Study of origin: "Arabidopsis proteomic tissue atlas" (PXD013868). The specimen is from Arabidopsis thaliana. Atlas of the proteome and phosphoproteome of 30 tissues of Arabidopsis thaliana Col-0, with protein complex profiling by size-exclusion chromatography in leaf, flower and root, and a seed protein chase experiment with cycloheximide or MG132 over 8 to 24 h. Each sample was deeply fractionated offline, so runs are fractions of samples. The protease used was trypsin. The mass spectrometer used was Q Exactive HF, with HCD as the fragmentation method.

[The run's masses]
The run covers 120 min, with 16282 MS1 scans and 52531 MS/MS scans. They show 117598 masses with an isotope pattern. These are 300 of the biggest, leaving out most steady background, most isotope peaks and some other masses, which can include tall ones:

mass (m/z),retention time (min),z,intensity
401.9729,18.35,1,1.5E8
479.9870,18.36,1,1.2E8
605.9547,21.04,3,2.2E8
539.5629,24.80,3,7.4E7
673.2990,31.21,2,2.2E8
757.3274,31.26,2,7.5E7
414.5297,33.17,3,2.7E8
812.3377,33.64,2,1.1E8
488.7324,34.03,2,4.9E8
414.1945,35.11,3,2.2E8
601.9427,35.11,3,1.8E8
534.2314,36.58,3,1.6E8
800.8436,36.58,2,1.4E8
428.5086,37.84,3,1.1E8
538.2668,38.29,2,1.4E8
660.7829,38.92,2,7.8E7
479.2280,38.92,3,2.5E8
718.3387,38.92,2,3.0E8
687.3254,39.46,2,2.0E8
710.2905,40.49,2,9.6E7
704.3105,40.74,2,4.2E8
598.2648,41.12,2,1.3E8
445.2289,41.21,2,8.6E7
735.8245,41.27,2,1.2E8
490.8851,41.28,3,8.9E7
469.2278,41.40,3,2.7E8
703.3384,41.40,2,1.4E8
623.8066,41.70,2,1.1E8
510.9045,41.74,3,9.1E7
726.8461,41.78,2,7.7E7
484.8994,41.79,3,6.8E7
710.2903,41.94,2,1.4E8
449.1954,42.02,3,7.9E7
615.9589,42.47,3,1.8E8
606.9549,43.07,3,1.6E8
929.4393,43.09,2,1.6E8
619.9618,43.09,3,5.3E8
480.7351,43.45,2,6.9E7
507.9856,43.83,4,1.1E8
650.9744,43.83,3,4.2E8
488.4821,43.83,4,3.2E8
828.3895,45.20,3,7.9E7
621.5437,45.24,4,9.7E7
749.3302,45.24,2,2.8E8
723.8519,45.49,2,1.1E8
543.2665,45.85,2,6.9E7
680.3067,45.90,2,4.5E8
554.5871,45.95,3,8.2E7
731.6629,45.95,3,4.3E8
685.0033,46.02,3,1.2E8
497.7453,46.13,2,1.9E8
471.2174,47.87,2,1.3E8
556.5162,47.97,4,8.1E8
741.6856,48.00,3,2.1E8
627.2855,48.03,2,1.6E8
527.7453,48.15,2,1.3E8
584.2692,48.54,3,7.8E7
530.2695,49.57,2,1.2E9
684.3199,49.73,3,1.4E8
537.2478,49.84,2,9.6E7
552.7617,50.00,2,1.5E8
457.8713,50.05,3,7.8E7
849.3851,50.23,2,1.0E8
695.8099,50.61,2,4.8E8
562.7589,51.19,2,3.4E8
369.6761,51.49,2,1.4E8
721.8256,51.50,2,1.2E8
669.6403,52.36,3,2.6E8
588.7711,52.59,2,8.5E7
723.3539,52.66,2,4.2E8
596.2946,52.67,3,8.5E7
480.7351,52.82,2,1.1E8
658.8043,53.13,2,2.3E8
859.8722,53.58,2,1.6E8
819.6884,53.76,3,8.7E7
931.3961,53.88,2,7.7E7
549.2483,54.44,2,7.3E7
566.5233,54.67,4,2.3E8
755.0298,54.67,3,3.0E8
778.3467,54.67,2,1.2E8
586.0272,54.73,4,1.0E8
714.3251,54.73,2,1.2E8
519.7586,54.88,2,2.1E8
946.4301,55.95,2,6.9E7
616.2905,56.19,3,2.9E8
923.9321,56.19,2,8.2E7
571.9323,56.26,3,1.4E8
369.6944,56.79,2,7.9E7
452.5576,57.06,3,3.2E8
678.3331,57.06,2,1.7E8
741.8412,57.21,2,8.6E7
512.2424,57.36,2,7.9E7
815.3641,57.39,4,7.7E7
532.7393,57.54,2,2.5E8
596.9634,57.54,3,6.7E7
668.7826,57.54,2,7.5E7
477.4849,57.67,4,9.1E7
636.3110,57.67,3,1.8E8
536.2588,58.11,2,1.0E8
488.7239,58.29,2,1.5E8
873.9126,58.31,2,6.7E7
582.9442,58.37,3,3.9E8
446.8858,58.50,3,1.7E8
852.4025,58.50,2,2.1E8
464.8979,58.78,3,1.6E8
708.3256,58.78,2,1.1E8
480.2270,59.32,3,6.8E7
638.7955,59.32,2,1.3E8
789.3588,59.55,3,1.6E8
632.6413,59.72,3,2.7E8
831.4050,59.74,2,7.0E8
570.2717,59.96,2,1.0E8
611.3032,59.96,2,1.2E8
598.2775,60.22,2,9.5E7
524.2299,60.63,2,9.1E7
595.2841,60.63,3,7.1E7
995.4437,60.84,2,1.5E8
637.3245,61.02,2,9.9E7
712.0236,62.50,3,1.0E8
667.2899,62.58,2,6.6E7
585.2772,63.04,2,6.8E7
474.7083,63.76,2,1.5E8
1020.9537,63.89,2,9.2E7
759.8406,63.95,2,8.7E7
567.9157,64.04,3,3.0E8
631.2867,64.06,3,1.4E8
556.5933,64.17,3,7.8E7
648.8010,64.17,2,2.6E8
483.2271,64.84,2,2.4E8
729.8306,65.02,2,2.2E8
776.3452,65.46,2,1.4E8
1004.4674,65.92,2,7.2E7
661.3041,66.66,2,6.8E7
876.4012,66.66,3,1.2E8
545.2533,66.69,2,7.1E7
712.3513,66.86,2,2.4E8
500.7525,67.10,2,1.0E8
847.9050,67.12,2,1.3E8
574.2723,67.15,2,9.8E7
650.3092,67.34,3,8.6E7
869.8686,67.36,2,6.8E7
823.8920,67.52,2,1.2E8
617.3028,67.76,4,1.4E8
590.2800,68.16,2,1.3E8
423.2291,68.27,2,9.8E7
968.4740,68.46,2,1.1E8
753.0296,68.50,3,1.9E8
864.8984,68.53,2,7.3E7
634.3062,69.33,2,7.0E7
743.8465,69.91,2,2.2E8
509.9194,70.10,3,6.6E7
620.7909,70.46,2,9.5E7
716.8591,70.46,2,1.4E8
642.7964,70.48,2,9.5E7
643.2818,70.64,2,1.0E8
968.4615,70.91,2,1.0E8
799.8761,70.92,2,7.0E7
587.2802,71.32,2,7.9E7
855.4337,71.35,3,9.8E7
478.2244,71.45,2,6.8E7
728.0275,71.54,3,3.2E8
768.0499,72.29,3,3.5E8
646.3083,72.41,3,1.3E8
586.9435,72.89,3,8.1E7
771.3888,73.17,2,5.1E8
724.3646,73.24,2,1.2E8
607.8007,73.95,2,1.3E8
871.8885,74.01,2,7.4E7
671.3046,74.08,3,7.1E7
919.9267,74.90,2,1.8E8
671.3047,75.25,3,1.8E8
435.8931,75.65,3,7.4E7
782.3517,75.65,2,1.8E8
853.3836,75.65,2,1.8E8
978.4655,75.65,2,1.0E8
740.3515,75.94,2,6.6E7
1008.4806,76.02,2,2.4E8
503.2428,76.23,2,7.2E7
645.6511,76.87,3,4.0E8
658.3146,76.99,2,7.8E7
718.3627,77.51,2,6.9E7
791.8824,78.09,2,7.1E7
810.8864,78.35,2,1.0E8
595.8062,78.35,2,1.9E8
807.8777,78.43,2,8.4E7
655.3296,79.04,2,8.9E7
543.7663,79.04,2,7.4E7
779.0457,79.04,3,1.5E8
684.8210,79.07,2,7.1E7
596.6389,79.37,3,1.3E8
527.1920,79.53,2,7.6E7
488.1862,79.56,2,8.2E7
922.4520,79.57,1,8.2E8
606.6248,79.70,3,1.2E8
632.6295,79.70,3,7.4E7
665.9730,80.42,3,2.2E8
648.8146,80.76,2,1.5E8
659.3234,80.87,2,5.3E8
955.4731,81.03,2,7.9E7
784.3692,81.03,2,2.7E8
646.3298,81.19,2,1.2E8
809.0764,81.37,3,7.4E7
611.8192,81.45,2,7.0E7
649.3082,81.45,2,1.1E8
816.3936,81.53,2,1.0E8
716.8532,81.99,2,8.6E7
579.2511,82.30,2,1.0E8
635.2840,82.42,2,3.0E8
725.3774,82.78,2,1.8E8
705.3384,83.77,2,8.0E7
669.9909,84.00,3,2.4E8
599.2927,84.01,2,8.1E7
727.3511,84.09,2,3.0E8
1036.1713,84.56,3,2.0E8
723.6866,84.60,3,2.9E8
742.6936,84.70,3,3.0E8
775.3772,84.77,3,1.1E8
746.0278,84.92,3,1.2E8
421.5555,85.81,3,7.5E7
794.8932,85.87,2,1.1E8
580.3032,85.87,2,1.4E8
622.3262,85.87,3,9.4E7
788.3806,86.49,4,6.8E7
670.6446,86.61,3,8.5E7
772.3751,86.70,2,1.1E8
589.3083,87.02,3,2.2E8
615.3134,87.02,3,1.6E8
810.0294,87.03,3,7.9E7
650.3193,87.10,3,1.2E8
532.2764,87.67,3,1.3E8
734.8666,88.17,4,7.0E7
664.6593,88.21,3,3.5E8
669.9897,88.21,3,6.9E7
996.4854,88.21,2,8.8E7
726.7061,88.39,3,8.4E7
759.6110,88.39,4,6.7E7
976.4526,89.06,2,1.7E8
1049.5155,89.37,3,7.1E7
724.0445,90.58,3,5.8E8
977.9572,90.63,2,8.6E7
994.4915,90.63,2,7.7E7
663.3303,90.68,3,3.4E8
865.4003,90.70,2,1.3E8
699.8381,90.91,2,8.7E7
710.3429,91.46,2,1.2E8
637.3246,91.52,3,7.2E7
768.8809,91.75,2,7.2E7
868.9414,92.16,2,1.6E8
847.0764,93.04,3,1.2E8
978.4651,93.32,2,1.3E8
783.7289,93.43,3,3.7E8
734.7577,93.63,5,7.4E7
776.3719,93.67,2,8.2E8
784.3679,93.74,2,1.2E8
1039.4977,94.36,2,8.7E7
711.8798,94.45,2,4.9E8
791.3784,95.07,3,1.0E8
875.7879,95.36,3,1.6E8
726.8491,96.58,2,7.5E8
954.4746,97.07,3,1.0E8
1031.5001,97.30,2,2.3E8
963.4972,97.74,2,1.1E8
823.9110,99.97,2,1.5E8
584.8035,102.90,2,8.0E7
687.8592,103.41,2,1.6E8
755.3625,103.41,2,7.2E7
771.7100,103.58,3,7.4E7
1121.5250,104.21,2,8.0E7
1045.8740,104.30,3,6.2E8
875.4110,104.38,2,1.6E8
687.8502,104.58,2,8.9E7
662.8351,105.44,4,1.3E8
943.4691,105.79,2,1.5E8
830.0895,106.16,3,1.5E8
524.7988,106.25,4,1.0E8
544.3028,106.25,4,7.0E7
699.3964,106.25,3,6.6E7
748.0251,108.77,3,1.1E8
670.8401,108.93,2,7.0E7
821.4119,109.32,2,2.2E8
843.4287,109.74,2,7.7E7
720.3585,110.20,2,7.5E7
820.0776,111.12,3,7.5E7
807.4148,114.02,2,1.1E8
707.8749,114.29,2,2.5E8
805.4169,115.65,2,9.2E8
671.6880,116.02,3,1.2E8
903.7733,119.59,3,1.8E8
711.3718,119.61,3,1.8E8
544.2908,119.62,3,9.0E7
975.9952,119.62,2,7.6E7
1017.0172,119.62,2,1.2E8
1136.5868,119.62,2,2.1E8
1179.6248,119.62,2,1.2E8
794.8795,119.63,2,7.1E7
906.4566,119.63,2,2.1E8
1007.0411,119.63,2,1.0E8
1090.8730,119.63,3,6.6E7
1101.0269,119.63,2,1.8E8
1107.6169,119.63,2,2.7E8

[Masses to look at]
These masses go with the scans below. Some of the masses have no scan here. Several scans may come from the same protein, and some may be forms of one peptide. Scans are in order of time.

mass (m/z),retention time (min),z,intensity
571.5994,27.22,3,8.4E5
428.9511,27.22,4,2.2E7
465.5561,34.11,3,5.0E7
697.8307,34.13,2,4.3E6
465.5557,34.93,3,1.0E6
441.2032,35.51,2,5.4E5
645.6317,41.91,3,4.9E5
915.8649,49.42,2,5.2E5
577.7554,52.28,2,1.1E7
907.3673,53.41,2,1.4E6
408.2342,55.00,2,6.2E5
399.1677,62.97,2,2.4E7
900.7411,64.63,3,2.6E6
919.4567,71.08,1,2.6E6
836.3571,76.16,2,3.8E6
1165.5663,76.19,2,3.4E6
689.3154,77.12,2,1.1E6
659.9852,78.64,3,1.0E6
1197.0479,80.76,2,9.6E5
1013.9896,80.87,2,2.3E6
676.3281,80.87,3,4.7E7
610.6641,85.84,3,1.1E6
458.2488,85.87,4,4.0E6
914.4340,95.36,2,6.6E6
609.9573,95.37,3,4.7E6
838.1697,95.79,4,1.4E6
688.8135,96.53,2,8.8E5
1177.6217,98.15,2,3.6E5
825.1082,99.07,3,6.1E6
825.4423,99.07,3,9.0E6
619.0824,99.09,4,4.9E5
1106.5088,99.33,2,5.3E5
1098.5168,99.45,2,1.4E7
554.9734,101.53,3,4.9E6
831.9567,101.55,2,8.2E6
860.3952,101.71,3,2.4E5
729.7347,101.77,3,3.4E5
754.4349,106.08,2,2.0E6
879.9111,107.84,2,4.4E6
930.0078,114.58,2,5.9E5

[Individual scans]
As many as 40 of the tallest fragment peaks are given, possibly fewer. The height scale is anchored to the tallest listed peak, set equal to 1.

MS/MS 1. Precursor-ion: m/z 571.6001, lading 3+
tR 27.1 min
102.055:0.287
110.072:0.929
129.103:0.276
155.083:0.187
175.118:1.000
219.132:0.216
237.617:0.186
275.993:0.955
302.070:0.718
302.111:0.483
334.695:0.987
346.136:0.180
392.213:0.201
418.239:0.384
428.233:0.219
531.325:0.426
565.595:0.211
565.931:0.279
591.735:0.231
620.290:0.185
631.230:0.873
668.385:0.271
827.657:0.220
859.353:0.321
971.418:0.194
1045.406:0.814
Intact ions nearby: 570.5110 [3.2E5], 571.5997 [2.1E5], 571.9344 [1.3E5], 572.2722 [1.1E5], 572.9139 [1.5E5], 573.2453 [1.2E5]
Likeliest peptide: RDDEDVEADHLKDR, almost certain
From: Pre-mRNA-splicing factor (At3g49601, B3H6J5)
Annotated peaks: 175.118 is y1 +R, 418.239 is y3 +KD, 531.325 is y4 +L, 668.385 is y5 +H, 334.695 is y5^2, 392.213 is y6^2 +D, 631.230 is b5, 859.353 is b7 +VE, 1045.406 is b9 +AD, 591.735 is b10^2 +H, 565.595 is prec-18^3, 565.931 is prec-17^3, 102.055 is immonium E, 110.072 is immonium H

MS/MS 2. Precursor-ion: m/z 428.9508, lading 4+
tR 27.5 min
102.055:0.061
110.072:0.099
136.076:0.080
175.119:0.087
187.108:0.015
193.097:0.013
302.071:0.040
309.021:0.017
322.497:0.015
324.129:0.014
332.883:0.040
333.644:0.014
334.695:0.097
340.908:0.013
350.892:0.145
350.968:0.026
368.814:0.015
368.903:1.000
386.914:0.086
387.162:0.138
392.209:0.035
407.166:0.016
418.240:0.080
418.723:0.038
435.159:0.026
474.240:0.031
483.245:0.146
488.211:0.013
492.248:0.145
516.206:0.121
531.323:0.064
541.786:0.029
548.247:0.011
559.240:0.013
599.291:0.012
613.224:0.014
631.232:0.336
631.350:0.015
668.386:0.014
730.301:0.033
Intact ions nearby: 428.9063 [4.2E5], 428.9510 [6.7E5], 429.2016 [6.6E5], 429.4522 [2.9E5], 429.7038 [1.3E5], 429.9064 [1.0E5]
The same neutral mass as scan 1, in a different charge state and at about the same time. Shared peaks include scan 1's b5, y1, y3, y4, y5, y5^2 and y6^2.
Likeliest peptide: RDDEDVEADHLKDR, almost certain
From: Pre-mRNA-splicing factor (At3g49601, B3H6J5)
Annotated peaks: 175.119 is y1 +R, 418.240 is y3 +KD, 531.323 is y4 +L, 668.386 is y5 +H, 334.695 is y5^2, 392.209 is y6^2 +D, 492.248 is y8^2 +EA, 541.786 is y9^2 +V, 599.291 is y10^2 +D, 387.162 is b3 +RDD, 516.206 is b4 +E, 631.232 is b5 +D, 730.301 is b6 +V, 418.723 is y7-18^2, 483.245 is y8-18^2, 613.224 is b5-18, 488.211 is a4, 324.129 is internal ADH, 102.055 is immonium E, 110.072 is immonium H

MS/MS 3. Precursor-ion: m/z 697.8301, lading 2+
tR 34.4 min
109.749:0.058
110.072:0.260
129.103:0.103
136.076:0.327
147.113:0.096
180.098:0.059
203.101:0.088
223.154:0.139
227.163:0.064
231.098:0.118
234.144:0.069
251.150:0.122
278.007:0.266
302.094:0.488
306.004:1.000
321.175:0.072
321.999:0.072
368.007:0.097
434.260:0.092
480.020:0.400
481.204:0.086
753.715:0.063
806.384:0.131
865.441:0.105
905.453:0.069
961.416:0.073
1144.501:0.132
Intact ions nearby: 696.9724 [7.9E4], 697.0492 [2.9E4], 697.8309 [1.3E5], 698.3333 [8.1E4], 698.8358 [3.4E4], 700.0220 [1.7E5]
Likeliest peptide: HLDDHEVDISSK, almost certain
From: DnaJ protein ERDJ3B (ERDJ3B, Q9LZK5)
Annotated peaks: 147.113 is y1 +K, 234.144 is y2 +S, 321.175 is y3 +S, 434.260 is y4 +I, 1144.501 is y10, 251.150 is b2 +HL, 481.204 is b4 +DD, 129.103 is y1-18, 223.154 is a2, 110.072 is immonium H

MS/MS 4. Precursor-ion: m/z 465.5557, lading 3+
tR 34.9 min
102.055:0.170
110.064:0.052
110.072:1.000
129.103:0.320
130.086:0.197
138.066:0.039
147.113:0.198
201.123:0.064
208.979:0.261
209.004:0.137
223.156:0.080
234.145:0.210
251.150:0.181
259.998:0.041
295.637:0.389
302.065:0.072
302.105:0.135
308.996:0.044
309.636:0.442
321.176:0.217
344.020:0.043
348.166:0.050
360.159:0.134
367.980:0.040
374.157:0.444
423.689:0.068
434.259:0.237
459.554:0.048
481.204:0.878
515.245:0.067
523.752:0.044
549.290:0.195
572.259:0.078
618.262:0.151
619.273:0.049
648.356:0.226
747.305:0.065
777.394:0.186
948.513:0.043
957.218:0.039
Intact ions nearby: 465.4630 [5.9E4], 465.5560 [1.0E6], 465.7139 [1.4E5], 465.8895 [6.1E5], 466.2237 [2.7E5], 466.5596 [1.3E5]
The same neutral mass as scan 3, at another charge and at about the same time. Shared peaks include that scan's b2, b4, y1, y2, y3 and y4.
Likeliest peptide: HLDDHEVDISSK, almost certain
From: DnaJ protein ERDJ3B (ERDJ3B, Q9LZK5)
Annotated peaks: 147.113 is y1 +K, 234.145 is y2 +S, 321.176 is y3 +S, 434.259 is y4 +I, 549.290 is y5 +D, 648.356 is y6 +V, 777.394 is y7 +E, 515.245 is y9^2 +DH, 251.150 is b2 +HL, 481.204 is b4 +DD, 618.262 is b5 +H, 309.636 is b5^2, 747.305 is b6 +E, 374.157 is b6^2, 423.689 is b7^2 +V, 129.103 is y1-18, 130.086 is y1-17, 348.166 is b3-18, 572.259 is b10-18^2, 223.156 is a2, 459.554 is prec-18^3, 201.123 is internal IS, 102.055 is immonium E, 110.072 is immonium H

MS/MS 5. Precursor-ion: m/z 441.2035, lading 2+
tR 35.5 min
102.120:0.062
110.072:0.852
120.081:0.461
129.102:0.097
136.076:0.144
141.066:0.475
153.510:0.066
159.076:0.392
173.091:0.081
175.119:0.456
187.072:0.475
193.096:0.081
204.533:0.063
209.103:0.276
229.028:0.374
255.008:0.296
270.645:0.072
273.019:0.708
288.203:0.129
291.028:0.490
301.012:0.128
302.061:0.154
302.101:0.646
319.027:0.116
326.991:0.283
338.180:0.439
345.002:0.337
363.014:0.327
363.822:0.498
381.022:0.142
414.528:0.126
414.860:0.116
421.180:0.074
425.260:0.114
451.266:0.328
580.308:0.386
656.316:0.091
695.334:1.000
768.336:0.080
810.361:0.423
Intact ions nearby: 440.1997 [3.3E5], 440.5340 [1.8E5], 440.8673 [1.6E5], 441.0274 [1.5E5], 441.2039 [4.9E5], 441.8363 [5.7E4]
Likeliest peptide: ADDELYR, almost certain
From: Peroxisomal membrane protein 11E (PEX11E, Q84JW1)
Annotated peaks: 175.119 is y1 +R, 338.180 is y2 +Y, 451.266 is y3 +L, 580.308 is y4 +E, 695.334 is y5 +D, 810.361 is y6 +D, 187.072 is b2 +AD, 302.101 is b3 +D, 159.076 is a2, 136.076 is immonium Y

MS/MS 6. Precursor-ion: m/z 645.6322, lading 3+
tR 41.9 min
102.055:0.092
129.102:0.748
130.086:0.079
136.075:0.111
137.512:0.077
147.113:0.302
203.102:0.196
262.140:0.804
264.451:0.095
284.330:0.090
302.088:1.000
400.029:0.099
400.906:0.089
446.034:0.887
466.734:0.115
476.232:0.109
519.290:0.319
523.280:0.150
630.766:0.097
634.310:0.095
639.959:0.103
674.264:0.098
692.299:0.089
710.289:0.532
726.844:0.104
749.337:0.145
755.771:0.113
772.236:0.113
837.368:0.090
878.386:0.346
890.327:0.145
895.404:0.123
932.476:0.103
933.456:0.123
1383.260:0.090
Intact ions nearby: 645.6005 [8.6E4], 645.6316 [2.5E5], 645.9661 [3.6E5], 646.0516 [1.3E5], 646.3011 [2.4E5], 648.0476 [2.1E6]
Likeliest peptide: KDDEGESELGGKVDVDDK, highly likely
From: Translocase of chloroplast 159, chloroplastic (TOC159, O81283)
Annotated peaks: 147.113 is y1 +K, 262.140 is y2 +D, 476.232 is y4 +VD, 932.476 is y9, 466.734 is y9^2, 523.280 is y10^2 +L, 674.264 is b6, 890.327 is b8 +SE, 837.368 is b16^2, 129.102 is y1-18, 130.086 is y1-17, 639.959 is prec-17^3, 102.055 is immonium E

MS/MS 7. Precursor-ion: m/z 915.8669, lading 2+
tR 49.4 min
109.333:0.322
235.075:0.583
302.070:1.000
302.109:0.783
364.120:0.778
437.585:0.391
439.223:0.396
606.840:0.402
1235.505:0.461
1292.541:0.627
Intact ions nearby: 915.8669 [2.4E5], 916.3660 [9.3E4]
Likeliest peptide: M[+15.9949]SESSGC[+57.0215]TGSDLYEYK isolated at M+1, highly likely
From: Rho GTPase-activating protein 7 (ROPGAP7, Q8RWQ4)
Annotated peaks: 439.223 is y3 +EYK, 1235.505 is y10, 1292.541 is y11 +G, 235.075 is b2 +M[+15.9949]S, 364.120 is b3 +E

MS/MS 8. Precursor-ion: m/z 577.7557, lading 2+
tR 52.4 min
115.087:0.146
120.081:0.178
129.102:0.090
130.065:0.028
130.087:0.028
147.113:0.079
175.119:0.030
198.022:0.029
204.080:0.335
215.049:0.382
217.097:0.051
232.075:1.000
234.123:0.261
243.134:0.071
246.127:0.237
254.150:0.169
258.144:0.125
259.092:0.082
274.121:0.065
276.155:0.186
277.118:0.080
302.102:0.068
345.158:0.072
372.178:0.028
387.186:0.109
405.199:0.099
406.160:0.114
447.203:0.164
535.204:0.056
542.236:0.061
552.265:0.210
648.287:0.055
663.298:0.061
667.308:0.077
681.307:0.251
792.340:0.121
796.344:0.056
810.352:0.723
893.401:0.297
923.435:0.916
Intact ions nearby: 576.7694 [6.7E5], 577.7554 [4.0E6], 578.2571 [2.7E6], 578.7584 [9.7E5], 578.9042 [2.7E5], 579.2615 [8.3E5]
Likeliest peptide: AC[+57.0215]IEEFEEK, almost certain
From: Cystathionine beta-lyase, chloroplastic (AT9943_LOCUS13844, A0A7G2ETG4)
Annotated peaks: 147.113 is y1 +K, 276.155 is y2 +E, 405.199 is y3 +E, 552.265 is y4 +F, 681.307 is y5 +E, 810.352 is y6 +E, 923.435 is y7 +I, 542.236 is y8^2 +C[+57.0215], 232.075 is b2 +AC[+57.0215], 345.158 is b3 +I, 129.102 is y1-18, 130.087 is y1-17, 258.144 is y2-18, 387.186 is y3-18, 663.298 is y5-18, 792.340 is y6-18, 204.080 is a2, 243.134 is internal IE, 246.127 is internal C[+57.0215]I-28, 259.092 is internal EE, 274.121 is internal C[+57.0215]I, 277.118 is internal EF, 372.178 is internal IEE, 406.160 is internal EEF, 535.204 is internal EEFE, 120.081 is immonium F

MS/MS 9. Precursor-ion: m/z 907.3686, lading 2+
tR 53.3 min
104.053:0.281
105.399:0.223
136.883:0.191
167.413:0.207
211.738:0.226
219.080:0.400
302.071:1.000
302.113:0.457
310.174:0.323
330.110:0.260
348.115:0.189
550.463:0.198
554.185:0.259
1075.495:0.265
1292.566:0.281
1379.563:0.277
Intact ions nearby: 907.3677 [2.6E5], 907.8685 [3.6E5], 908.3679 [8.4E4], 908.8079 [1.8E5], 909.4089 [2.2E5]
Likeliest peptide: MSESSGC[+57.0215]TGSDLYEYK, highly likely
From: Rho GTPase-activating protein 7 (ROPGAP7, Q8RWQ4)
Annotated peaks: 310.174 is y2 +YK, 1075.495 is y9, 1292.566 is y11 +GC[+57.0215], 1379.563 is y12 +S, 219.080 is b2 +MS, 348.115 is b3 +E, 330.110 is b3-18, 104.053 is immonium M

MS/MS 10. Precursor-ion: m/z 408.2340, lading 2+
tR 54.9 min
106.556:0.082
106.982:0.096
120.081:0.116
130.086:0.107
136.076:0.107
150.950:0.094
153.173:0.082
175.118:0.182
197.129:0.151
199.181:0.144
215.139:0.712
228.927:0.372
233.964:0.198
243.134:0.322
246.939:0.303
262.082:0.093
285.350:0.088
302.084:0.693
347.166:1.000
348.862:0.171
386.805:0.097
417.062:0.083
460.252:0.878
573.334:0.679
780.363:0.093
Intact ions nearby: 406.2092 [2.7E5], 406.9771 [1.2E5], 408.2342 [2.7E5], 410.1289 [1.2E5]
Likeliest peptide: unknown

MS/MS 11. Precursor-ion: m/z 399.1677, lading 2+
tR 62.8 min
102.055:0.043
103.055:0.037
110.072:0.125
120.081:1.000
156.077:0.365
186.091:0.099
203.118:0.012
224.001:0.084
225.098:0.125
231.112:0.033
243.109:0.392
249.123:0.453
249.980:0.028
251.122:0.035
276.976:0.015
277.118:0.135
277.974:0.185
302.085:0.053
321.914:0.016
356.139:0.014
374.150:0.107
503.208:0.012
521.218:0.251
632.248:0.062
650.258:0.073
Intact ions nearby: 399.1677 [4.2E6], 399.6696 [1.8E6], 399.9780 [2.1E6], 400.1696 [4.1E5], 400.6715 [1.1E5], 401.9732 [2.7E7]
Likeliest peptide: none found

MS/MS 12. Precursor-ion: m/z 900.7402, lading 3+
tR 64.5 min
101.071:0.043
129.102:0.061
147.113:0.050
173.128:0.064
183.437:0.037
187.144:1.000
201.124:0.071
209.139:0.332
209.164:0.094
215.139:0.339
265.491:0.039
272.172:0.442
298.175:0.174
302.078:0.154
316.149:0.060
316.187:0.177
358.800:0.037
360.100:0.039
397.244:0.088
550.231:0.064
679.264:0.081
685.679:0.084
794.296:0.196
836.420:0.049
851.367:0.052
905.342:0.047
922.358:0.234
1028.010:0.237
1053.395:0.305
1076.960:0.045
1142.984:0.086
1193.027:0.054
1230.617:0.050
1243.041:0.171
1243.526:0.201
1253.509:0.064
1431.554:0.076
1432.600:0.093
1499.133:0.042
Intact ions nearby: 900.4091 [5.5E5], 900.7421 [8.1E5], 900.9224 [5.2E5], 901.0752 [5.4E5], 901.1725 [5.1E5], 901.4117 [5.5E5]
Likeliest peptide: TITVDESEKLNSESIMQDENC[+57.0215]EK isolated at M+1, almost certain
From: Rab-GAP TBC domain-containing protein (At5g41940, A0A178UT72)
Annotated peaks: 147.113 is y1 +K, 550.231 is y4 +NC[+57.0215]E, 679.264 is y5 +E, 794.296 is y6 +D, 922.358 is y7 +Q, 1053.395 is y8 +M, 1253.509 is y10 +SI, 1142.984 is y19^2, 1243.041 is y21^2 +TV, 215.139 is b2 +TI, 316.187 is b3 +T, 1230.617 is b11, 129.102 is y1-18, 905.342 is y7-17, 1076.960 is y18-17^2, 298.175 is b3-18, 397.244 is b4-18, 187.144 is a2, 173.128 is internal TV-28, 201.124 is internal TV, 316.149 is internal TVD, 101.071 is immonium Q

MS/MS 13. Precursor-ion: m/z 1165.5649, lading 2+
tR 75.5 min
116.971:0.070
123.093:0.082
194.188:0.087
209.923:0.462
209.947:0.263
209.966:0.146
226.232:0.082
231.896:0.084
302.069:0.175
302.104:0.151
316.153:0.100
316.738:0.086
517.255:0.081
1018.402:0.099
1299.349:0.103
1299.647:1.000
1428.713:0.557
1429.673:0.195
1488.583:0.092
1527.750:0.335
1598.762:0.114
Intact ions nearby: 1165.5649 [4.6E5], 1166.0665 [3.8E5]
Likeliest peptide: LESVDTSAVEPEVVAAESGSEPK, about even
From: Translocase of chloroplast 159, chloroplastic (TOC159, O81283), if the peptide is right
Annotated peaks: 517.255 is y5, 1299.647 is y13, 1428.713 is y14 +E, 1527.750 is y15 +V, 1598.762 is y16 +A

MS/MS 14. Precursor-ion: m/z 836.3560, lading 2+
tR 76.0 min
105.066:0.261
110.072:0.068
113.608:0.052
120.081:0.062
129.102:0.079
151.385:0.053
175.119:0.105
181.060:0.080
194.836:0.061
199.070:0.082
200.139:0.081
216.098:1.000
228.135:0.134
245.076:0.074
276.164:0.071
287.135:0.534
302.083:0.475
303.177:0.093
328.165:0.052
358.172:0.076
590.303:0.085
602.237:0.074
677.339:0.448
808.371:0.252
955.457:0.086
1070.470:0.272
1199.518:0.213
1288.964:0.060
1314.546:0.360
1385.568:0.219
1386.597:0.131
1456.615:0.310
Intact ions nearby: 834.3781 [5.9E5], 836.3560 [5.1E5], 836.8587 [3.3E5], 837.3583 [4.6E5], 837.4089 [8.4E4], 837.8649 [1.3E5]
Likeliest peptide: SQAADEDFMSTWQR, almost certain
From: Rab-GAP TBC domain-containing protein (At5g41940, A0A178UT72)
Annotated peaks: 175.119 is y1 +R, 303.177 is y2 +Q, 590.303 is y4 +TW, 677.339 is y5 +S, 808.371 is y6 +M, 955.457 is y7 +F, 1070.470 is y8 +D, 1199.518 is y9 +E, 1314.546 is y10 +D, 1385.568 is y11 +A, 1456.615 is y12 +A, 216.098 is b2 +SQ, 287.135 is b3 +A, 358.172 is b4 +A, 602.237 is b6 +DE, 199.070 is b2-17, 245.076 is internal DE, 120.081 is immonium F

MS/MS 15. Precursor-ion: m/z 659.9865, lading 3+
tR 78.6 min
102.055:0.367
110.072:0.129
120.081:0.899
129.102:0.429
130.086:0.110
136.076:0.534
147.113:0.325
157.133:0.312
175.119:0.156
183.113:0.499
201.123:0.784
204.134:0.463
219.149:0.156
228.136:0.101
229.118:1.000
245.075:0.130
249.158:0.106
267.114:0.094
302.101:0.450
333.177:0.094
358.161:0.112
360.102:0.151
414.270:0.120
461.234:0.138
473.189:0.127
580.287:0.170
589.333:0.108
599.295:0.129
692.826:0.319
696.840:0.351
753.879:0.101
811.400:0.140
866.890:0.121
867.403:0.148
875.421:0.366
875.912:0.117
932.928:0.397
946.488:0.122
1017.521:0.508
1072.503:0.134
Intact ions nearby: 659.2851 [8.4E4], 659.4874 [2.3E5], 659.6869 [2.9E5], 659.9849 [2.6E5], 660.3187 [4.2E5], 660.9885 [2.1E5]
Likeliest peptide: LDEDLNNFAEDLKQEGK, almost certain
From: PHD finger protein ING2 (ING2, B3H615)
Annotated peaks: 147.113 is y1 +K, 204.134 is y2 +G, 333.177 is y3 +E, 461.234 is y4 +Q, 589.333 is y5 +K, 946.488 is y8 +EDL, 1017.521 is y9 +A, 696.840 is y12^2 +NNF, 875.421 is y15^2 +EDL, 932.928 is y16^2 +D, 229.118 is b2 +LD, 358.161 is b3 +E, 473.189 is b4 +D, 129.102 is y1-18, 130.086 is y1-17, 201.123 is a2, 228.136 is internal LN, 245.075 is internal DE, 360.102 is internal DED, 102.055 is immonium E, 120.081 is immonium F

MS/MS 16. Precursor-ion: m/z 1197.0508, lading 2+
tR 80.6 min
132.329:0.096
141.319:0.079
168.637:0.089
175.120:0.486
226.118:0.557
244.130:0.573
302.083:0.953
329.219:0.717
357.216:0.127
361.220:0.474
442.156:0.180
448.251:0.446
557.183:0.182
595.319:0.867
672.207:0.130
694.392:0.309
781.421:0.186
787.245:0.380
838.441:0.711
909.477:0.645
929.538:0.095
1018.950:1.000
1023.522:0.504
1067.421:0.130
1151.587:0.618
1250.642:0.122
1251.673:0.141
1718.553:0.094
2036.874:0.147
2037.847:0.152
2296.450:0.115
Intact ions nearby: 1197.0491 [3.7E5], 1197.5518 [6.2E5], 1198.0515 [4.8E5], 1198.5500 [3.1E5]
Likeliest peptide: VSGLPDNDDDDVQNAGSVFSSVR, almost certain
From: RNA-binding KH domain-containing protein PEPPER (PEP, Q9SZH4)
Annotated peaks: 175.120 is y1 +R, 361.220 is y3 +SV, 448.251 is y4 +S, 595.319 is y5 +F, 694.392 is y6 +V, 781.421 is y7 +S, 838.441 is y8 +G, 909.477 is y9 +A, 1023.522 is y10 +N, 1151.587 is y11 +Q, 1250.642 is y12 +V, 2036.874 is y19, 1018.950 is y19^2, 244.130 is b3 +VSG, 357.216 is b4 +L, 226.118 is b3-18, 329.219 is a4, 442.156 is internal PDND, 557.183 is internal PDNDD, 672.207 is internal PDNDDD

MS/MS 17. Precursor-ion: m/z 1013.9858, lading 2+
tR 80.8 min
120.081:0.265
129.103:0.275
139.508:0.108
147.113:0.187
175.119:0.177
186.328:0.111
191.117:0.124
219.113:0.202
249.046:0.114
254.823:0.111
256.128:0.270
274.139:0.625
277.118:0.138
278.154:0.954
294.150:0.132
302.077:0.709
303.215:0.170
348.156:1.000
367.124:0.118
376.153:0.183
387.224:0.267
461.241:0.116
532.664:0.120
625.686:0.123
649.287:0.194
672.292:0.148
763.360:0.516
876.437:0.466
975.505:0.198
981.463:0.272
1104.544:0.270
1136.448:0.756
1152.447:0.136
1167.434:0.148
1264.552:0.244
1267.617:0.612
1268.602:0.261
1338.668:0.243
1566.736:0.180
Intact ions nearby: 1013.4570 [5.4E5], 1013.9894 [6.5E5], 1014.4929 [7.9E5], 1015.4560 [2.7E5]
Likeliest peptide: FAEINNAYEVLSDEEKR, almost certain
From: DnaJ protein ERDJ3B (ERDJ3B, Q9LZK5)
Annotated peaks: 175.119 is y1 +R, 303.215 is y2 +K, 763.360 is y6, 876.437 is y7 +L, 975.505 is y8 +V, 1104.544 is y9 +E, 1267.617 is y10 +Y, 1338.668 is y11 +A, 1566.736 is y13 +NN, 219.113 is b2 +FA, 348.156 is b3 +E, 461.241 is b4 +I, 672.292 is b6-17, 191.117 is a2, 120.081 is immonium F

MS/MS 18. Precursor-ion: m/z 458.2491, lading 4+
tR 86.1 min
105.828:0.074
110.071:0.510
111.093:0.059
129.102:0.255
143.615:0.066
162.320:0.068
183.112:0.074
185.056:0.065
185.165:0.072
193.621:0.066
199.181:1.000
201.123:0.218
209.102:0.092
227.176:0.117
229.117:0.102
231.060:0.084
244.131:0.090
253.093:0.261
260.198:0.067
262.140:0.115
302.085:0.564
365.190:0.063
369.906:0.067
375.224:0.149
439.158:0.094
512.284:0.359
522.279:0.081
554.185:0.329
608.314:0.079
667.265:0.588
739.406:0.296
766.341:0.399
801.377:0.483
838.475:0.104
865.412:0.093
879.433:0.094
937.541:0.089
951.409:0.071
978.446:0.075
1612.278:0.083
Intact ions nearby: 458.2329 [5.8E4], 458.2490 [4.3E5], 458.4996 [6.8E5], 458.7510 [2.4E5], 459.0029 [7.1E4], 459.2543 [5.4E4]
Likeliest peptide: LLDDAHDLVVNLHDKI, highly likely
From: Rab-GAP TBC domain-containing protein (At5g41940, A0A178UT72)
Annotated peaks: 260.198 is y2 +KI, 375.224 is y3 +D, 512.284 is y4 +H, 739.406 is y6 +NL, 838.475 is y7 +V, 937.541 is y8 +V, 227.176 is b2 +LL, 199.181 is a2, 439.158 is internal DDAH, 110.071 is immonium H

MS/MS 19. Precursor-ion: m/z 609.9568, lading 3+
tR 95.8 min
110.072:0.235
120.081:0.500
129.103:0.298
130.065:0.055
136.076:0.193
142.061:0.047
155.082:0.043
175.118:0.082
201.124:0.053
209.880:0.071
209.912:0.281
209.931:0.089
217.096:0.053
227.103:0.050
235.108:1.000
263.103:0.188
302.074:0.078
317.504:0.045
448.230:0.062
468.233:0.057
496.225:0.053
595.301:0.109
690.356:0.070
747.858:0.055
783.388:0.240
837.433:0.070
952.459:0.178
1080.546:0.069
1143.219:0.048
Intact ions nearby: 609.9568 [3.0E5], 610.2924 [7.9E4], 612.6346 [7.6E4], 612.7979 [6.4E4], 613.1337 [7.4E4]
Likeliest peptide: DFADGELKDELFC[+57.0215]IR, almost certain
From: Ran-binding protein 1 homolog a (RANBP1A, Q9LMK7)
Annotated peaks: 175.118 is y1 +R, 448.230 is y3 +C[+57.0215]I, 595.301 is y4 +F, 837.433 is y6 +EL, 952.459 is y7 +D, 1080.546 is y8 +K, 690.356 is y11^2 +GEL, 747.858 is y12^2 +D, 783.388 is y13^2 +A, 263.103 is b2 +DF, 496.225 is b9^2, 235.108 is a2, 120.081 is immonium F

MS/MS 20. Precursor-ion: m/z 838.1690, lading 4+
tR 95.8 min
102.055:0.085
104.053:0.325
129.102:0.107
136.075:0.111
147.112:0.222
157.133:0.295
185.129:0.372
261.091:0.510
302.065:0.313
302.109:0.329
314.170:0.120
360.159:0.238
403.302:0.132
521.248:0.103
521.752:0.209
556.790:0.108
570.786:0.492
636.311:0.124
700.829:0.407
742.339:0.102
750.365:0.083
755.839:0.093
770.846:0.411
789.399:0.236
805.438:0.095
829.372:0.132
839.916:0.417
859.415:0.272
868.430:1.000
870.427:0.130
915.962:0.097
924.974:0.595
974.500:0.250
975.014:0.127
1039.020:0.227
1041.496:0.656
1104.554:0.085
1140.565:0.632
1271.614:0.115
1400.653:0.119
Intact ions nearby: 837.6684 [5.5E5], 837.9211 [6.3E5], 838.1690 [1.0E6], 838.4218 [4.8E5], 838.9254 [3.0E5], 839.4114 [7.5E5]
Likeliest peptide: VLVHEYEGNVMEVIGTGEEGMGVISEADKKK isolated at M+2, highly likely
From: Transmembrane 9 superfamily member 12 (TMN12, F4JRE0)
Annotated peaks: 147.112 is y1 +K, 403.302 is y3 +KK, 805.438 is y7, 789.399 is y15^2, 839.916 is y16^2 +T, 868.430 is y17^2 +G, 924.974 is y18^2 +I, 974.500 is y19^2 +V, 1039.020 is y20^2 +E, 1104.554 is y21^2 +M, 870.427 is b7, 1041.496 is b9 +GN, 521.248 is b9^2, 1140.565 is b10 +V, 570.786 is b10^2, 1271.614 is b11 +M, 636.311 is b11^2, 1400.653 is b12 +E, 700.829 is b12^2, 750.365 is b13^2 +V, 129.102 is y1-18, 859.415 is y17-18^2, 915.962 is y18-18^2, 261.091 is internal ME, 360.159 is internal VME, 102.055 is immonium E, 104.053 is immonium M, 136.075 is immonium Y, 521.752 is b9^2 M+1

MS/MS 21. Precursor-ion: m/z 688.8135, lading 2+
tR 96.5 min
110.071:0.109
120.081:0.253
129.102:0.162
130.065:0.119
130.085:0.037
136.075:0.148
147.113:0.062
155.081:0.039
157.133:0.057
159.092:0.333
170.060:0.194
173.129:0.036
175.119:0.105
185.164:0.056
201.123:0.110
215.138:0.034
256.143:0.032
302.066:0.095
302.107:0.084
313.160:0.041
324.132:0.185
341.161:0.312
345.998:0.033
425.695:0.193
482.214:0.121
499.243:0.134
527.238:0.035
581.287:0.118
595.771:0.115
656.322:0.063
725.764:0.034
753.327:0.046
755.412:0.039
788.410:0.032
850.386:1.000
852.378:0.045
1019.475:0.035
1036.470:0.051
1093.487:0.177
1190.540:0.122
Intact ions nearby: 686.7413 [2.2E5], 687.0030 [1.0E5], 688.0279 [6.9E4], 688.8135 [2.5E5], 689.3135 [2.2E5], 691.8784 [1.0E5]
Likeliest peptide: WPGWPGDC[+57.0215]VFR, almost certain
From: RNA-binding KH domain-containing protein PEPPER (PEP, Q9SZH4)
Annotated peaks: 175.119 is y1 +R, 581.287 is y4 +C[+57.0215]VF, 753.327 is y6 +GD, 850.386 is y7 +P, 425.695 is y7^2, 1036.470 is y8 +W, 1093.487 is y9 +G, 1190.540 is y10 +P, 595.771 is y10^2, 341.161 is b3 +WPG, 527.238 is b4 +W, 256.143 is a2, 499.243 is a4, 155.081 is internal PG, 120.081 is immonium F, 159.092 is immonium W

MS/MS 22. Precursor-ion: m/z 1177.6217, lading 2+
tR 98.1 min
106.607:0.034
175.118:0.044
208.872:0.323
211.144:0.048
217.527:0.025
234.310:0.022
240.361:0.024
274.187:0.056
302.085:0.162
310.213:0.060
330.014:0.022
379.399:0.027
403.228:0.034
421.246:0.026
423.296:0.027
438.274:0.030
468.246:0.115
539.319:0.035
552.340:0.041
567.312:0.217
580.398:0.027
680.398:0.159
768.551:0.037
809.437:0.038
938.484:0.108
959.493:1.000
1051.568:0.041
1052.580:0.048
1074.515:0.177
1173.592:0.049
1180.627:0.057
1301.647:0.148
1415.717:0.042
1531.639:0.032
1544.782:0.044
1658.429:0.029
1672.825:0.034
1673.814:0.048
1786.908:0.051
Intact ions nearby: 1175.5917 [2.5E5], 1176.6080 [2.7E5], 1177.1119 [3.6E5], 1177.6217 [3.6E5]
Likeliest peptide: FGIDGGKQRSLSEIGEIYGLSK, about even
From: RNA polymerase sigma factor sigF, chloroplastic (SIGF, Q9LD95), if the peptide is right
Annotated peaks: 567.312 is y5, 680.398 is y6 +I, 809.437 is y7 +E, 959.493 is b9

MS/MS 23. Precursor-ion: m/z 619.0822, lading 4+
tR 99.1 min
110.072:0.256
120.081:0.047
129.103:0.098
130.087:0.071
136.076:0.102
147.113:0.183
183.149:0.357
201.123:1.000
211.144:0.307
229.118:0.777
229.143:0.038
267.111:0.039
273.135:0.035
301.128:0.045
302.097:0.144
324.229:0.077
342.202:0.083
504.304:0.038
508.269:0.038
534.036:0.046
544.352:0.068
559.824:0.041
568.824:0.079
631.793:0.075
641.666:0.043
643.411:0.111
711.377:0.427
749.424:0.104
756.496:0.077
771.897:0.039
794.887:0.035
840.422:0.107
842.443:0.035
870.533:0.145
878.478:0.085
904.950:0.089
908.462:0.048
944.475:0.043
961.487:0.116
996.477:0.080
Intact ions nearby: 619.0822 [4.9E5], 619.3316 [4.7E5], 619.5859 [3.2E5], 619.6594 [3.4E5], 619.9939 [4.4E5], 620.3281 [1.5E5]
Likeliest peptide: DLIPIIEHYQDEHNLVLNAVK, almost certain
From: Timeless family protein (ATIM, A0A1P8B9S9)
Annotated peaks: 147.113 is y1 +K, 544.352 is y5, 643.411 is y6 +V, 756.496 is y7 +L, 870.533 is y8 +N, 504.304 is y9^2 +H, 568.824 is y10^2 +E, 771.897 is y13^2 +YQD, 840.422 is y14^2 +H, 904.950 is y15^2 +E, 961.487 is y16^2 +I, 711.377 is y18^3 +PI, 229.118 is b2 +DL, 342.202 is b3 +I, 129.103 is y1-18, 130.087 is y1-17, 559.824 is y10-18^2, 201.123 is a2, 183.149 is internal IP-28, 211.144 is internal IP, 267.111 is internal EH, 273.135 is internal HY-28, 301.128 is internal HY, 324.229 is internal LIP, 110.072 is immonium H, 136.076 is immonium Y

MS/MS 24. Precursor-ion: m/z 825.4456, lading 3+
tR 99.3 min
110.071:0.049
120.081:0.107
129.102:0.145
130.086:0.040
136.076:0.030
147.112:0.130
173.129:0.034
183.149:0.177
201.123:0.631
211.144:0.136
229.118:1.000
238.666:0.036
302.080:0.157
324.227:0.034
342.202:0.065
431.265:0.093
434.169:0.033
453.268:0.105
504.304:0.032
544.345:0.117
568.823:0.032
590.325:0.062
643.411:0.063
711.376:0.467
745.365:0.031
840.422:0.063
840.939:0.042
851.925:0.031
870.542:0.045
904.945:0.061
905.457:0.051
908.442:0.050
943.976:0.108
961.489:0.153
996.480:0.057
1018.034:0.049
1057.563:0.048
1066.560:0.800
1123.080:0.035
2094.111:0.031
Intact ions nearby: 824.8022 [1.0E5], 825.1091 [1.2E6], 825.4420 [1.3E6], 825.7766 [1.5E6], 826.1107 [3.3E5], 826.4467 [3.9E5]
Likeliest peptide: DLIPIIEHYQDEHNLVLNAVK isolated at M+1, almost certain
From: Timeless family protein (ATIM, A0A1P8B9S9)
Annotated peaks: 147.112 is y1 +K, 431.265 is y4 +NAV, 544.345 is y5 +L, 643.411 is y6 +V, 870.542 is y8 +NL, 504.304 is y9^2 +H, 568.823 is y10^2 +E, 840.422 is y14^2, 904.945 is y15^2 +E, 961.489 is y16^2 +I, 1018.034 is y17^2 +I, 1066.560 is y18^2 +P, 711.376 is y18^3, 229.118 is b2 +DL, 342.202 is b3 +I, 129.102 is y1-18, 130.086 is y1-17, 1057.563 is y18-18^2, 201.123 is a2, 183.149 is internal IP-28, 211.144 is internal IP, 324.227 is internal LIP, 453.268 is internal PIIE, 590.325 is internal PIIEH, 110.071 is immonium H, 136.076 is immonium Y

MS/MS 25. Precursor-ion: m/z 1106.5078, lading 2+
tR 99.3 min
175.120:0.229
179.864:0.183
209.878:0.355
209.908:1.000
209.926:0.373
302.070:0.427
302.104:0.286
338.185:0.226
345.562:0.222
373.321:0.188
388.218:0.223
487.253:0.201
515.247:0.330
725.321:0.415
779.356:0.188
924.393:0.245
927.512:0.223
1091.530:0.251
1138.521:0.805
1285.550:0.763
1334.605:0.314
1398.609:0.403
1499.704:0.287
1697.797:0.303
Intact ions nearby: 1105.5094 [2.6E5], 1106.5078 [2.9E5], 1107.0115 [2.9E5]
Likeliest peptide: SAENLGELLM[+15.9949]GDQIDNSAYR, highly likely
From: Transmembrane 9 superfamily member 12 (TMN12, F4JRE0)
Annotated peaks: 175.120 is y1 +R, 338.185 is y2 +Y, 725.321 is y6, 1138.521 is y10, 1285.550 is y11 +M[+15.9949], 1398.609 is y12 +L, 1697.797 is y15 +GEL, 515.247 is b5, 487.253 is a5

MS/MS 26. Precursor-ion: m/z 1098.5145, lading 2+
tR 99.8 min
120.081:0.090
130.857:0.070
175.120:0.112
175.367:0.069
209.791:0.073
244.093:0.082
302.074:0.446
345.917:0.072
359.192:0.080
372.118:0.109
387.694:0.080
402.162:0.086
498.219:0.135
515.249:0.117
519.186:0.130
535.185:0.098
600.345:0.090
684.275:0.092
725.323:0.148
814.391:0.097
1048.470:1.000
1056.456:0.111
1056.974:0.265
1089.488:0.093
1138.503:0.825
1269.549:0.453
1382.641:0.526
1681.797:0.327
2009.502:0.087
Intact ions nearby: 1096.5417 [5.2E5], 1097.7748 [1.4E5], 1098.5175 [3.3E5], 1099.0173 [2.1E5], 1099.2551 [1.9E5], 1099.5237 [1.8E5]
Compared with scan 25, the neutral mass is about 15.99 Da lighter. Recurring here: scan 25's b5, y1, y6 and y10. Moved by the same mass: that scan's y11 to 1269.549, y12 to 1382.641, y15 to 1681.797.
Likeliest peptide: SAENLGELLMGDQIDNSAYR, highly likely
From: Transmembrane 9 superfamily member 12 (TMN12, F4JRE0)
Annotated peaks: 175.120 is y1 +R, 725.323 is y6, 1138.503 is y10, 1269.549 is y11 +M, 1382.641 is y12 +L, 1681.797 is y15 +GEL, 402.162 is b4, 515.249 is b5 +L, 814.391 is b8 +GEL, 498.219 is b5-17, 684.275 is b7-17, 244.093 is internal EN

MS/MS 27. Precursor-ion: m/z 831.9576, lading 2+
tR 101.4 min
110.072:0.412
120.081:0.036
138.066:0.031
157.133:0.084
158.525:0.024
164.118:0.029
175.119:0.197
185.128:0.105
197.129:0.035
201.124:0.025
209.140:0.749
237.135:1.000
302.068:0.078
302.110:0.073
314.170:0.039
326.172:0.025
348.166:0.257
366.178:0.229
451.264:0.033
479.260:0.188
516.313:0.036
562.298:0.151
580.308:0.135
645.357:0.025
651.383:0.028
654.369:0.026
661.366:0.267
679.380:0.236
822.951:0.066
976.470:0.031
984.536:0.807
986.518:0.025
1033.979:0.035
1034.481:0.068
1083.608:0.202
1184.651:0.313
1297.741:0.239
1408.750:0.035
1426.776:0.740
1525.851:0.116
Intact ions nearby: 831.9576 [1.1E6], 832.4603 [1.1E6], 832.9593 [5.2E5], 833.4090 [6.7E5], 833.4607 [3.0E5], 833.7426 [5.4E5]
Likeliest peptide: HVELTVPLEELIDR, almost certain
From: Bifunctional monothiol glutaredoxin-S16, chloroplastic (GRXS16, Q8H7F6)
Annotated peaks: 175.119 is y1 +R, 516.313 is y4 +LID, 645.357 is y5 +E, 984.536 is y8 +PLE, 1083.608 is y9 +V, 1184.651 is y10 +T, 1297.741 is y11 +L, 1426.776 is y12 +E, 1525.851 is y13 +V, 237.135 is b2 +HV, 366.178 is b3 +E, 479.260 is b4 +L, 580.308 is b5 +T, 679.380 is b6 +V, 348.166 is b3-18, 562.298 is b5-18, 661.366 is b6-18, 209.140 is a2, 451.264 is a4, 651.383 is a6, 822.951 is prec-18^2, 197.129 is internal VP, 201.124 is internal TV, 110.072 is immonium H

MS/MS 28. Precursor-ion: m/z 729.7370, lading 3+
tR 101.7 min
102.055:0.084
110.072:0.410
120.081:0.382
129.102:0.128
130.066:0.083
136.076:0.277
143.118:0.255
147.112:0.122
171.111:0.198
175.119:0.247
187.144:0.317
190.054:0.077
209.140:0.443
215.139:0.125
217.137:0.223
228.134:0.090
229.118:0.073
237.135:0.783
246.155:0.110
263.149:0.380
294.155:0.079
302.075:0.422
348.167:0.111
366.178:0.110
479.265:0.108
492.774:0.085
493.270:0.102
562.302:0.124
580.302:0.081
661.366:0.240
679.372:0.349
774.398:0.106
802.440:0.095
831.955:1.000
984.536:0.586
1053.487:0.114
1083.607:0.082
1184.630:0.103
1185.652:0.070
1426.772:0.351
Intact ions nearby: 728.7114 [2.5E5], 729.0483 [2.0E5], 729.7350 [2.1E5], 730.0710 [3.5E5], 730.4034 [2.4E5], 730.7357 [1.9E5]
Against scan 27, the neutral mass is about 524.29 Da heavier. Shared peaks include that scan's y1, y8, y9 and y12.
Likeliest peptide: LTPGRHVELTVPLEELIDR, more likely than not
From: Bifunctional monothiol glutaredoxin-S16, chloroplastic (GRXS16, Q8H7F6), if the peptide is right
Annotated peaks: 175.119 is y1 +R, 774.398 is y6, 984.536 is y8 +PL, 492.774 is y8^2, 1083.607 is y9 +V, 1426.772 is y12 +ELT, 831.955 is y14^2 +HV, 215.139 is b2 +LT, 187.144 is a2, 348.167 is internal HVE-18, 366.178 is internal HVE, 102.055 is immonium E, 110.072 is immonium H

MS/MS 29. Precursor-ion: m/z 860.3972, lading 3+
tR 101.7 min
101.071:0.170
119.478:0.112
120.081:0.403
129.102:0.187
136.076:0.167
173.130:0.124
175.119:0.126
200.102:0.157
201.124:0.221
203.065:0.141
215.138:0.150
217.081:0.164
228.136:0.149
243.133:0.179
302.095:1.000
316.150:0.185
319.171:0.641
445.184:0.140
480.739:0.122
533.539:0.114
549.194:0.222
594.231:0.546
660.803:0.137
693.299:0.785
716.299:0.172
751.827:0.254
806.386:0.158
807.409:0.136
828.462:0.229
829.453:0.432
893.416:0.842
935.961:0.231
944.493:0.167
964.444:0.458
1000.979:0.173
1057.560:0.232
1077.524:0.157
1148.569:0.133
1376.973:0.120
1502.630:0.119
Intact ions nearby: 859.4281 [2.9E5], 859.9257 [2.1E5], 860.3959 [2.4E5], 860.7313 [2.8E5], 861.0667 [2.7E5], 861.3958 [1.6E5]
Likeliest peptide: SEEYADRYFAAQALASLVC[+57.0215]N[+0.9840]GSR, highly likely
From: Protein CELLULOSE SYNTHASE INTERACTIVE 1 (CSI1, F4IIM1)
Annotated peaks: 175.119 is y1 +R, 319.171 is y3 +GS, 594.231 is y5 +C[+57.0215]N[+0.9840], 693.299 is y6 +V, 806.386 is y7 +L, 893.416 is y8 +S, 964.444 is y9 +A, 1077.524 is y10 +L, 1148.569 is y11 +A, 217.081 is b2 +SE, 716.299 is b12^2, 1502.630 is b13 +A, 751.827 is b13^2, 173.130 is internal SL-28, 200.102 is internal AQ, 201.124 is internal SL, 101.071 is immonium Q, 120.081 is immonium F, 136.076 is immonium Y

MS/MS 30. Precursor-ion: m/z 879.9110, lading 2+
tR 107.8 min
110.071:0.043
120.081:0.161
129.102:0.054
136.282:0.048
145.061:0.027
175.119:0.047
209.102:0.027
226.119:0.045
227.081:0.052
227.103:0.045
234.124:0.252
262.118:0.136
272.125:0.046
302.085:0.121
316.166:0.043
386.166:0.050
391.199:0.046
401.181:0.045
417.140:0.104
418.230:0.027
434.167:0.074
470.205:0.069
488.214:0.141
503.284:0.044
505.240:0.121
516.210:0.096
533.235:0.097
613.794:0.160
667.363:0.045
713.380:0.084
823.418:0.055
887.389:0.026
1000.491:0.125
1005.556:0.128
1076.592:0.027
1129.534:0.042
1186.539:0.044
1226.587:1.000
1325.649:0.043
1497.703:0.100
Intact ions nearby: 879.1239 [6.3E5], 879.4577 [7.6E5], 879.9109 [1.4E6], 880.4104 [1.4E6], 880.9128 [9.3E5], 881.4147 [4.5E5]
Likeliest peptide: NFN[+0.9840]GVPETADMFFLR, highly likely
From: Tetraspanin-3 (TET3, Q9M1E7)
Annotated peaks: 175.119 is y1 +R, 713.380 is y5, 1000.491 is y8 +TAD, 1129.534 is y9 +E, 1226.587 is y10 +P, 613.794 is y10^2, 1325.649 is y11 +V, 1497.703 is y13 +N[+0.9840]G, 262.118 is b2 +NF, 434.167 is b4 +N[+0.9840]G, 533.235 is b5 +V, 417.140 is b4-17, 516.210 is b5-17, 234.124 is a2, 505.240 is a5, 227.103 is internal PE, 272.125 is internal N[+0.9840]GV, 120.081 is immonium F

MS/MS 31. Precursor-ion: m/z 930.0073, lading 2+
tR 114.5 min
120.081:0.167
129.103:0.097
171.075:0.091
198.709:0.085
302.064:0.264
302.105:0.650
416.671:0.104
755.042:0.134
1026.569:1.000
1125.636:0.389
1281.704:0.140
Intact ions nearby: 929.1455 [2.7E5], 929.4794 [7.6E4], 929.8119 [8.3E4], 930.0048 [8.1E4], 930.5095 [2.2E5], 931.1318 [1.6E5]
Likeliest peptide: IFSTEGVVPVLWDQLR, about even
From: Protein CELLULOSE SYNTHASE INTERACTIVE 1 (CSI1, F4IIM1), if the peptide is right
Annotated peaks: 1026.569 is y8, 1125.636 is y9 +V, 120.081 is immonium F

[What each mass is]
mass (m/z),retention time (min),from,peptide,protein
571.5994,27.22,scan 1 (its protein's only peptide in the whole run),RDDEDVEADHLKDR,Pre-mRNA-splicing factor (B3H6J5) (rests on one peptide)
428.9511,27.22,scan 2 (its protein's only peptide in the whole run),RDDEDVEADHLKDR,Pre-mRNA-splicing factor (B3H6J5) (rests on one peptide)
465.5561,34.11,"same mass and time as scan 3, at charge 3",HLDDHEVDISSK,ERDJ3B
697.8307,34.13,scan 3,HLDDHEVDISSK,ERDJ3B
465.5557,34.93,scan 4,HLDDHEVDISSK,ERDJ3B
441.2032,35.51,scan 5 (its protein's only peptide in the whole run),ADDELYR,PEX11E (rests on one peptide)
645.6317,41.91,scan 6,KDDEGESELGGKVDVDDK,TOC159
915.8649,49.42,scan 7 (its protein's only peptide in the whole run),M[+15.9949]SESSGC[+57.0215]TGSDLYEYK isolated at M+1,ROPGAP7 (rests on one peptide)
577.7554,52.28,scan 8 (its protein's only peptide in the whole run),AC[+57.0215]IEEFEEK,"Cystathionine beta-lyase, chloroplastic (A0A7G2ETG4) (rests on one peptide)"
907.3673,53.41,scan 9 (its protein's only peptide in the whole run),MSESSGC[+57.0215]TGSDLYEYK,ROPGAP7 (rests on one peptide)
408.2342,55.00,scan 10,no label,-
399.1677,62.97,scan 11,no label,-
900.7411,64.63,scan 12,TITVDESEKLNSESIMQDENC[+57.0215]EK isolated at M+1,Rab-GAP TBC domain-containing protein (A0A178UT72)
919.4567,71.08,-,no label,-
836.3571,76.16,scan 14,SQAADEDFMSTWQR,Rab-GAP TBC domain-containing protein (A0A178UT72)
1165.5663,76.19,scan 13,LESVDTSAVEPEVVAAESGSEPK (uncertain),"TOC159, if the peptide is right"
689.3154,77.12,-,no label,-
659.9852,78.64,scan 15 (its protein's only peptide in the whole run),LDEDLNNFAEDLKQEGK,ING2 (rests on one peptide)
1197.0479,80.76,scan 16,VSGLPDNDDDDVQNAGSVFSSVR,PEP
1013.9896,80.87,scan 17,FAEINNAYEVLSDEEKR,ERDJ3B
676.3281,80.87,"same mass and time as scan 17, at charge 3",FAEINNAYEVLSDEEKR,ERDJ3B
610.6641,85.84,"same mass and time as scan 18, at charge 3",LLDDAHDLVVNLHDKI,Rab-GAP TBC domain-containing protein (A0A178UT72)
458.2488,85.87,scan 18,LLDDAHDLVVNLHDKI,Rab-GAP TBC domain-containing protein (A0A178UT72)
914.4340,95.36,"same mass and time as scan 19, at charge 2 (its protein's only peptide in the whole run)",DFADGELKDELFC[+57.0215]IR,RANBP1A (rests on one peptide)
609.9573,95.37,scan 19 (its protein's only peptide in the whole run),DFADGELKDELFC[+57.0215]IR,RANBP1A (rests on one peptide)
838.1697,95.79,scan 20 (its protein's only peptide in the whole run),VLVHEYEGNVMEVIGTGEEGMGVISEADKKK isolated at M+2,TMN12 (rests on one peptide)
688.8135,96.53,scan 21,WPGWPGDC[+57.0215]VFR,PEP
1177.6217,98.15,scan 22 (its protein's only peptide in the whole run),FGIDGGKQRSLSEIGEIYGLSK (uncertain),"SIGF, if the peptide is right (rests on one peptide)"
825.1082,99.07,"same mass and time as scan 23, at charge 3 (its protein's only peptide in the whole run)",DLIPIIEHYQDEHNLVLNAVK,ATIM (rests on one peptide)
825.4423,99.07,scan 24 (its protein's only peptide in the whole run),DLIPIIEHYQDEHNLVLNAVK isolated at M+1,ATIM (rests on one peptide)
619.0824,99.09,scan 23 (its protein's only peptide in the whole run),DLIPIIEHYQDEHNLVLNAVK,ATIM (rests on one peptide)
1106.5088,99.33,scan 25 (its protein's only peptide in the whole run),SAENLGELLM[+15.9949]GDQIDNSAYR,TMN12 (rests on one peptide)
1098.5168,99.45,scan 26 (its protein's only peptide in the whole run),SAENLGELLMGDQIDNSAYR,TMN12 (rests on one peptide)
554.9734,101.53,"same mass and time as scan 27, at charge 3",HVELTVPLEELIDR,GRXS16
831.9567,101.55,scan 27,HVELTVPLEELIDR,GRXS16
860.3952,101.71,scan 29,SEEYADRYFAAQALASLVC[+57.0215]N[+0.9840]GSR,CSI1
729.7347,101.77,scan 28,LTPGRHVELTVPLEELIDR (uncertain),"GRXS16, if the peptide is right"
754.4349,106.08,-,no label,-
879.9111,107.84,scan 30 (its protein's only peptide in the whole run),NFN[+0.9840]GVPETADMFFLR,TET3 (rests on one peptide)
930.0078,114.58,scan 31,IFSTEGVVPVLWDQLR (uncertain),"CSI1, if the peptide is right"

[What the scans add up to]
- Scans 3, 4 and 17: 2 peptides of DnaJ protein ERDJ3B (ERDJ3B, Q9LZK5). These scans cover residues 68-84 and 283-294 of its 346 residues.
- Scans 12, 14 and 18: 3 peptides of Rab-GAP TBC domain-containing protein (At5g41940, A0A178UT72). These scans cover residues 205-227, 280-293 and 534-549 of its 549 residues.
- Scans 16 and 21: 2 peptides of RNA-binding KH domain-containing protein PEPPER (PEP, Q9SZH4). These scans cover residues 67-77 and 147-169 of its 495 residues.
- Scans 20, 25 and 26: 2 peptides of Transmembrane 9 superfamily member 12 (TMN12, F4JRE0). These scans cover residues 70-89 and 171-201 of its 652 residues.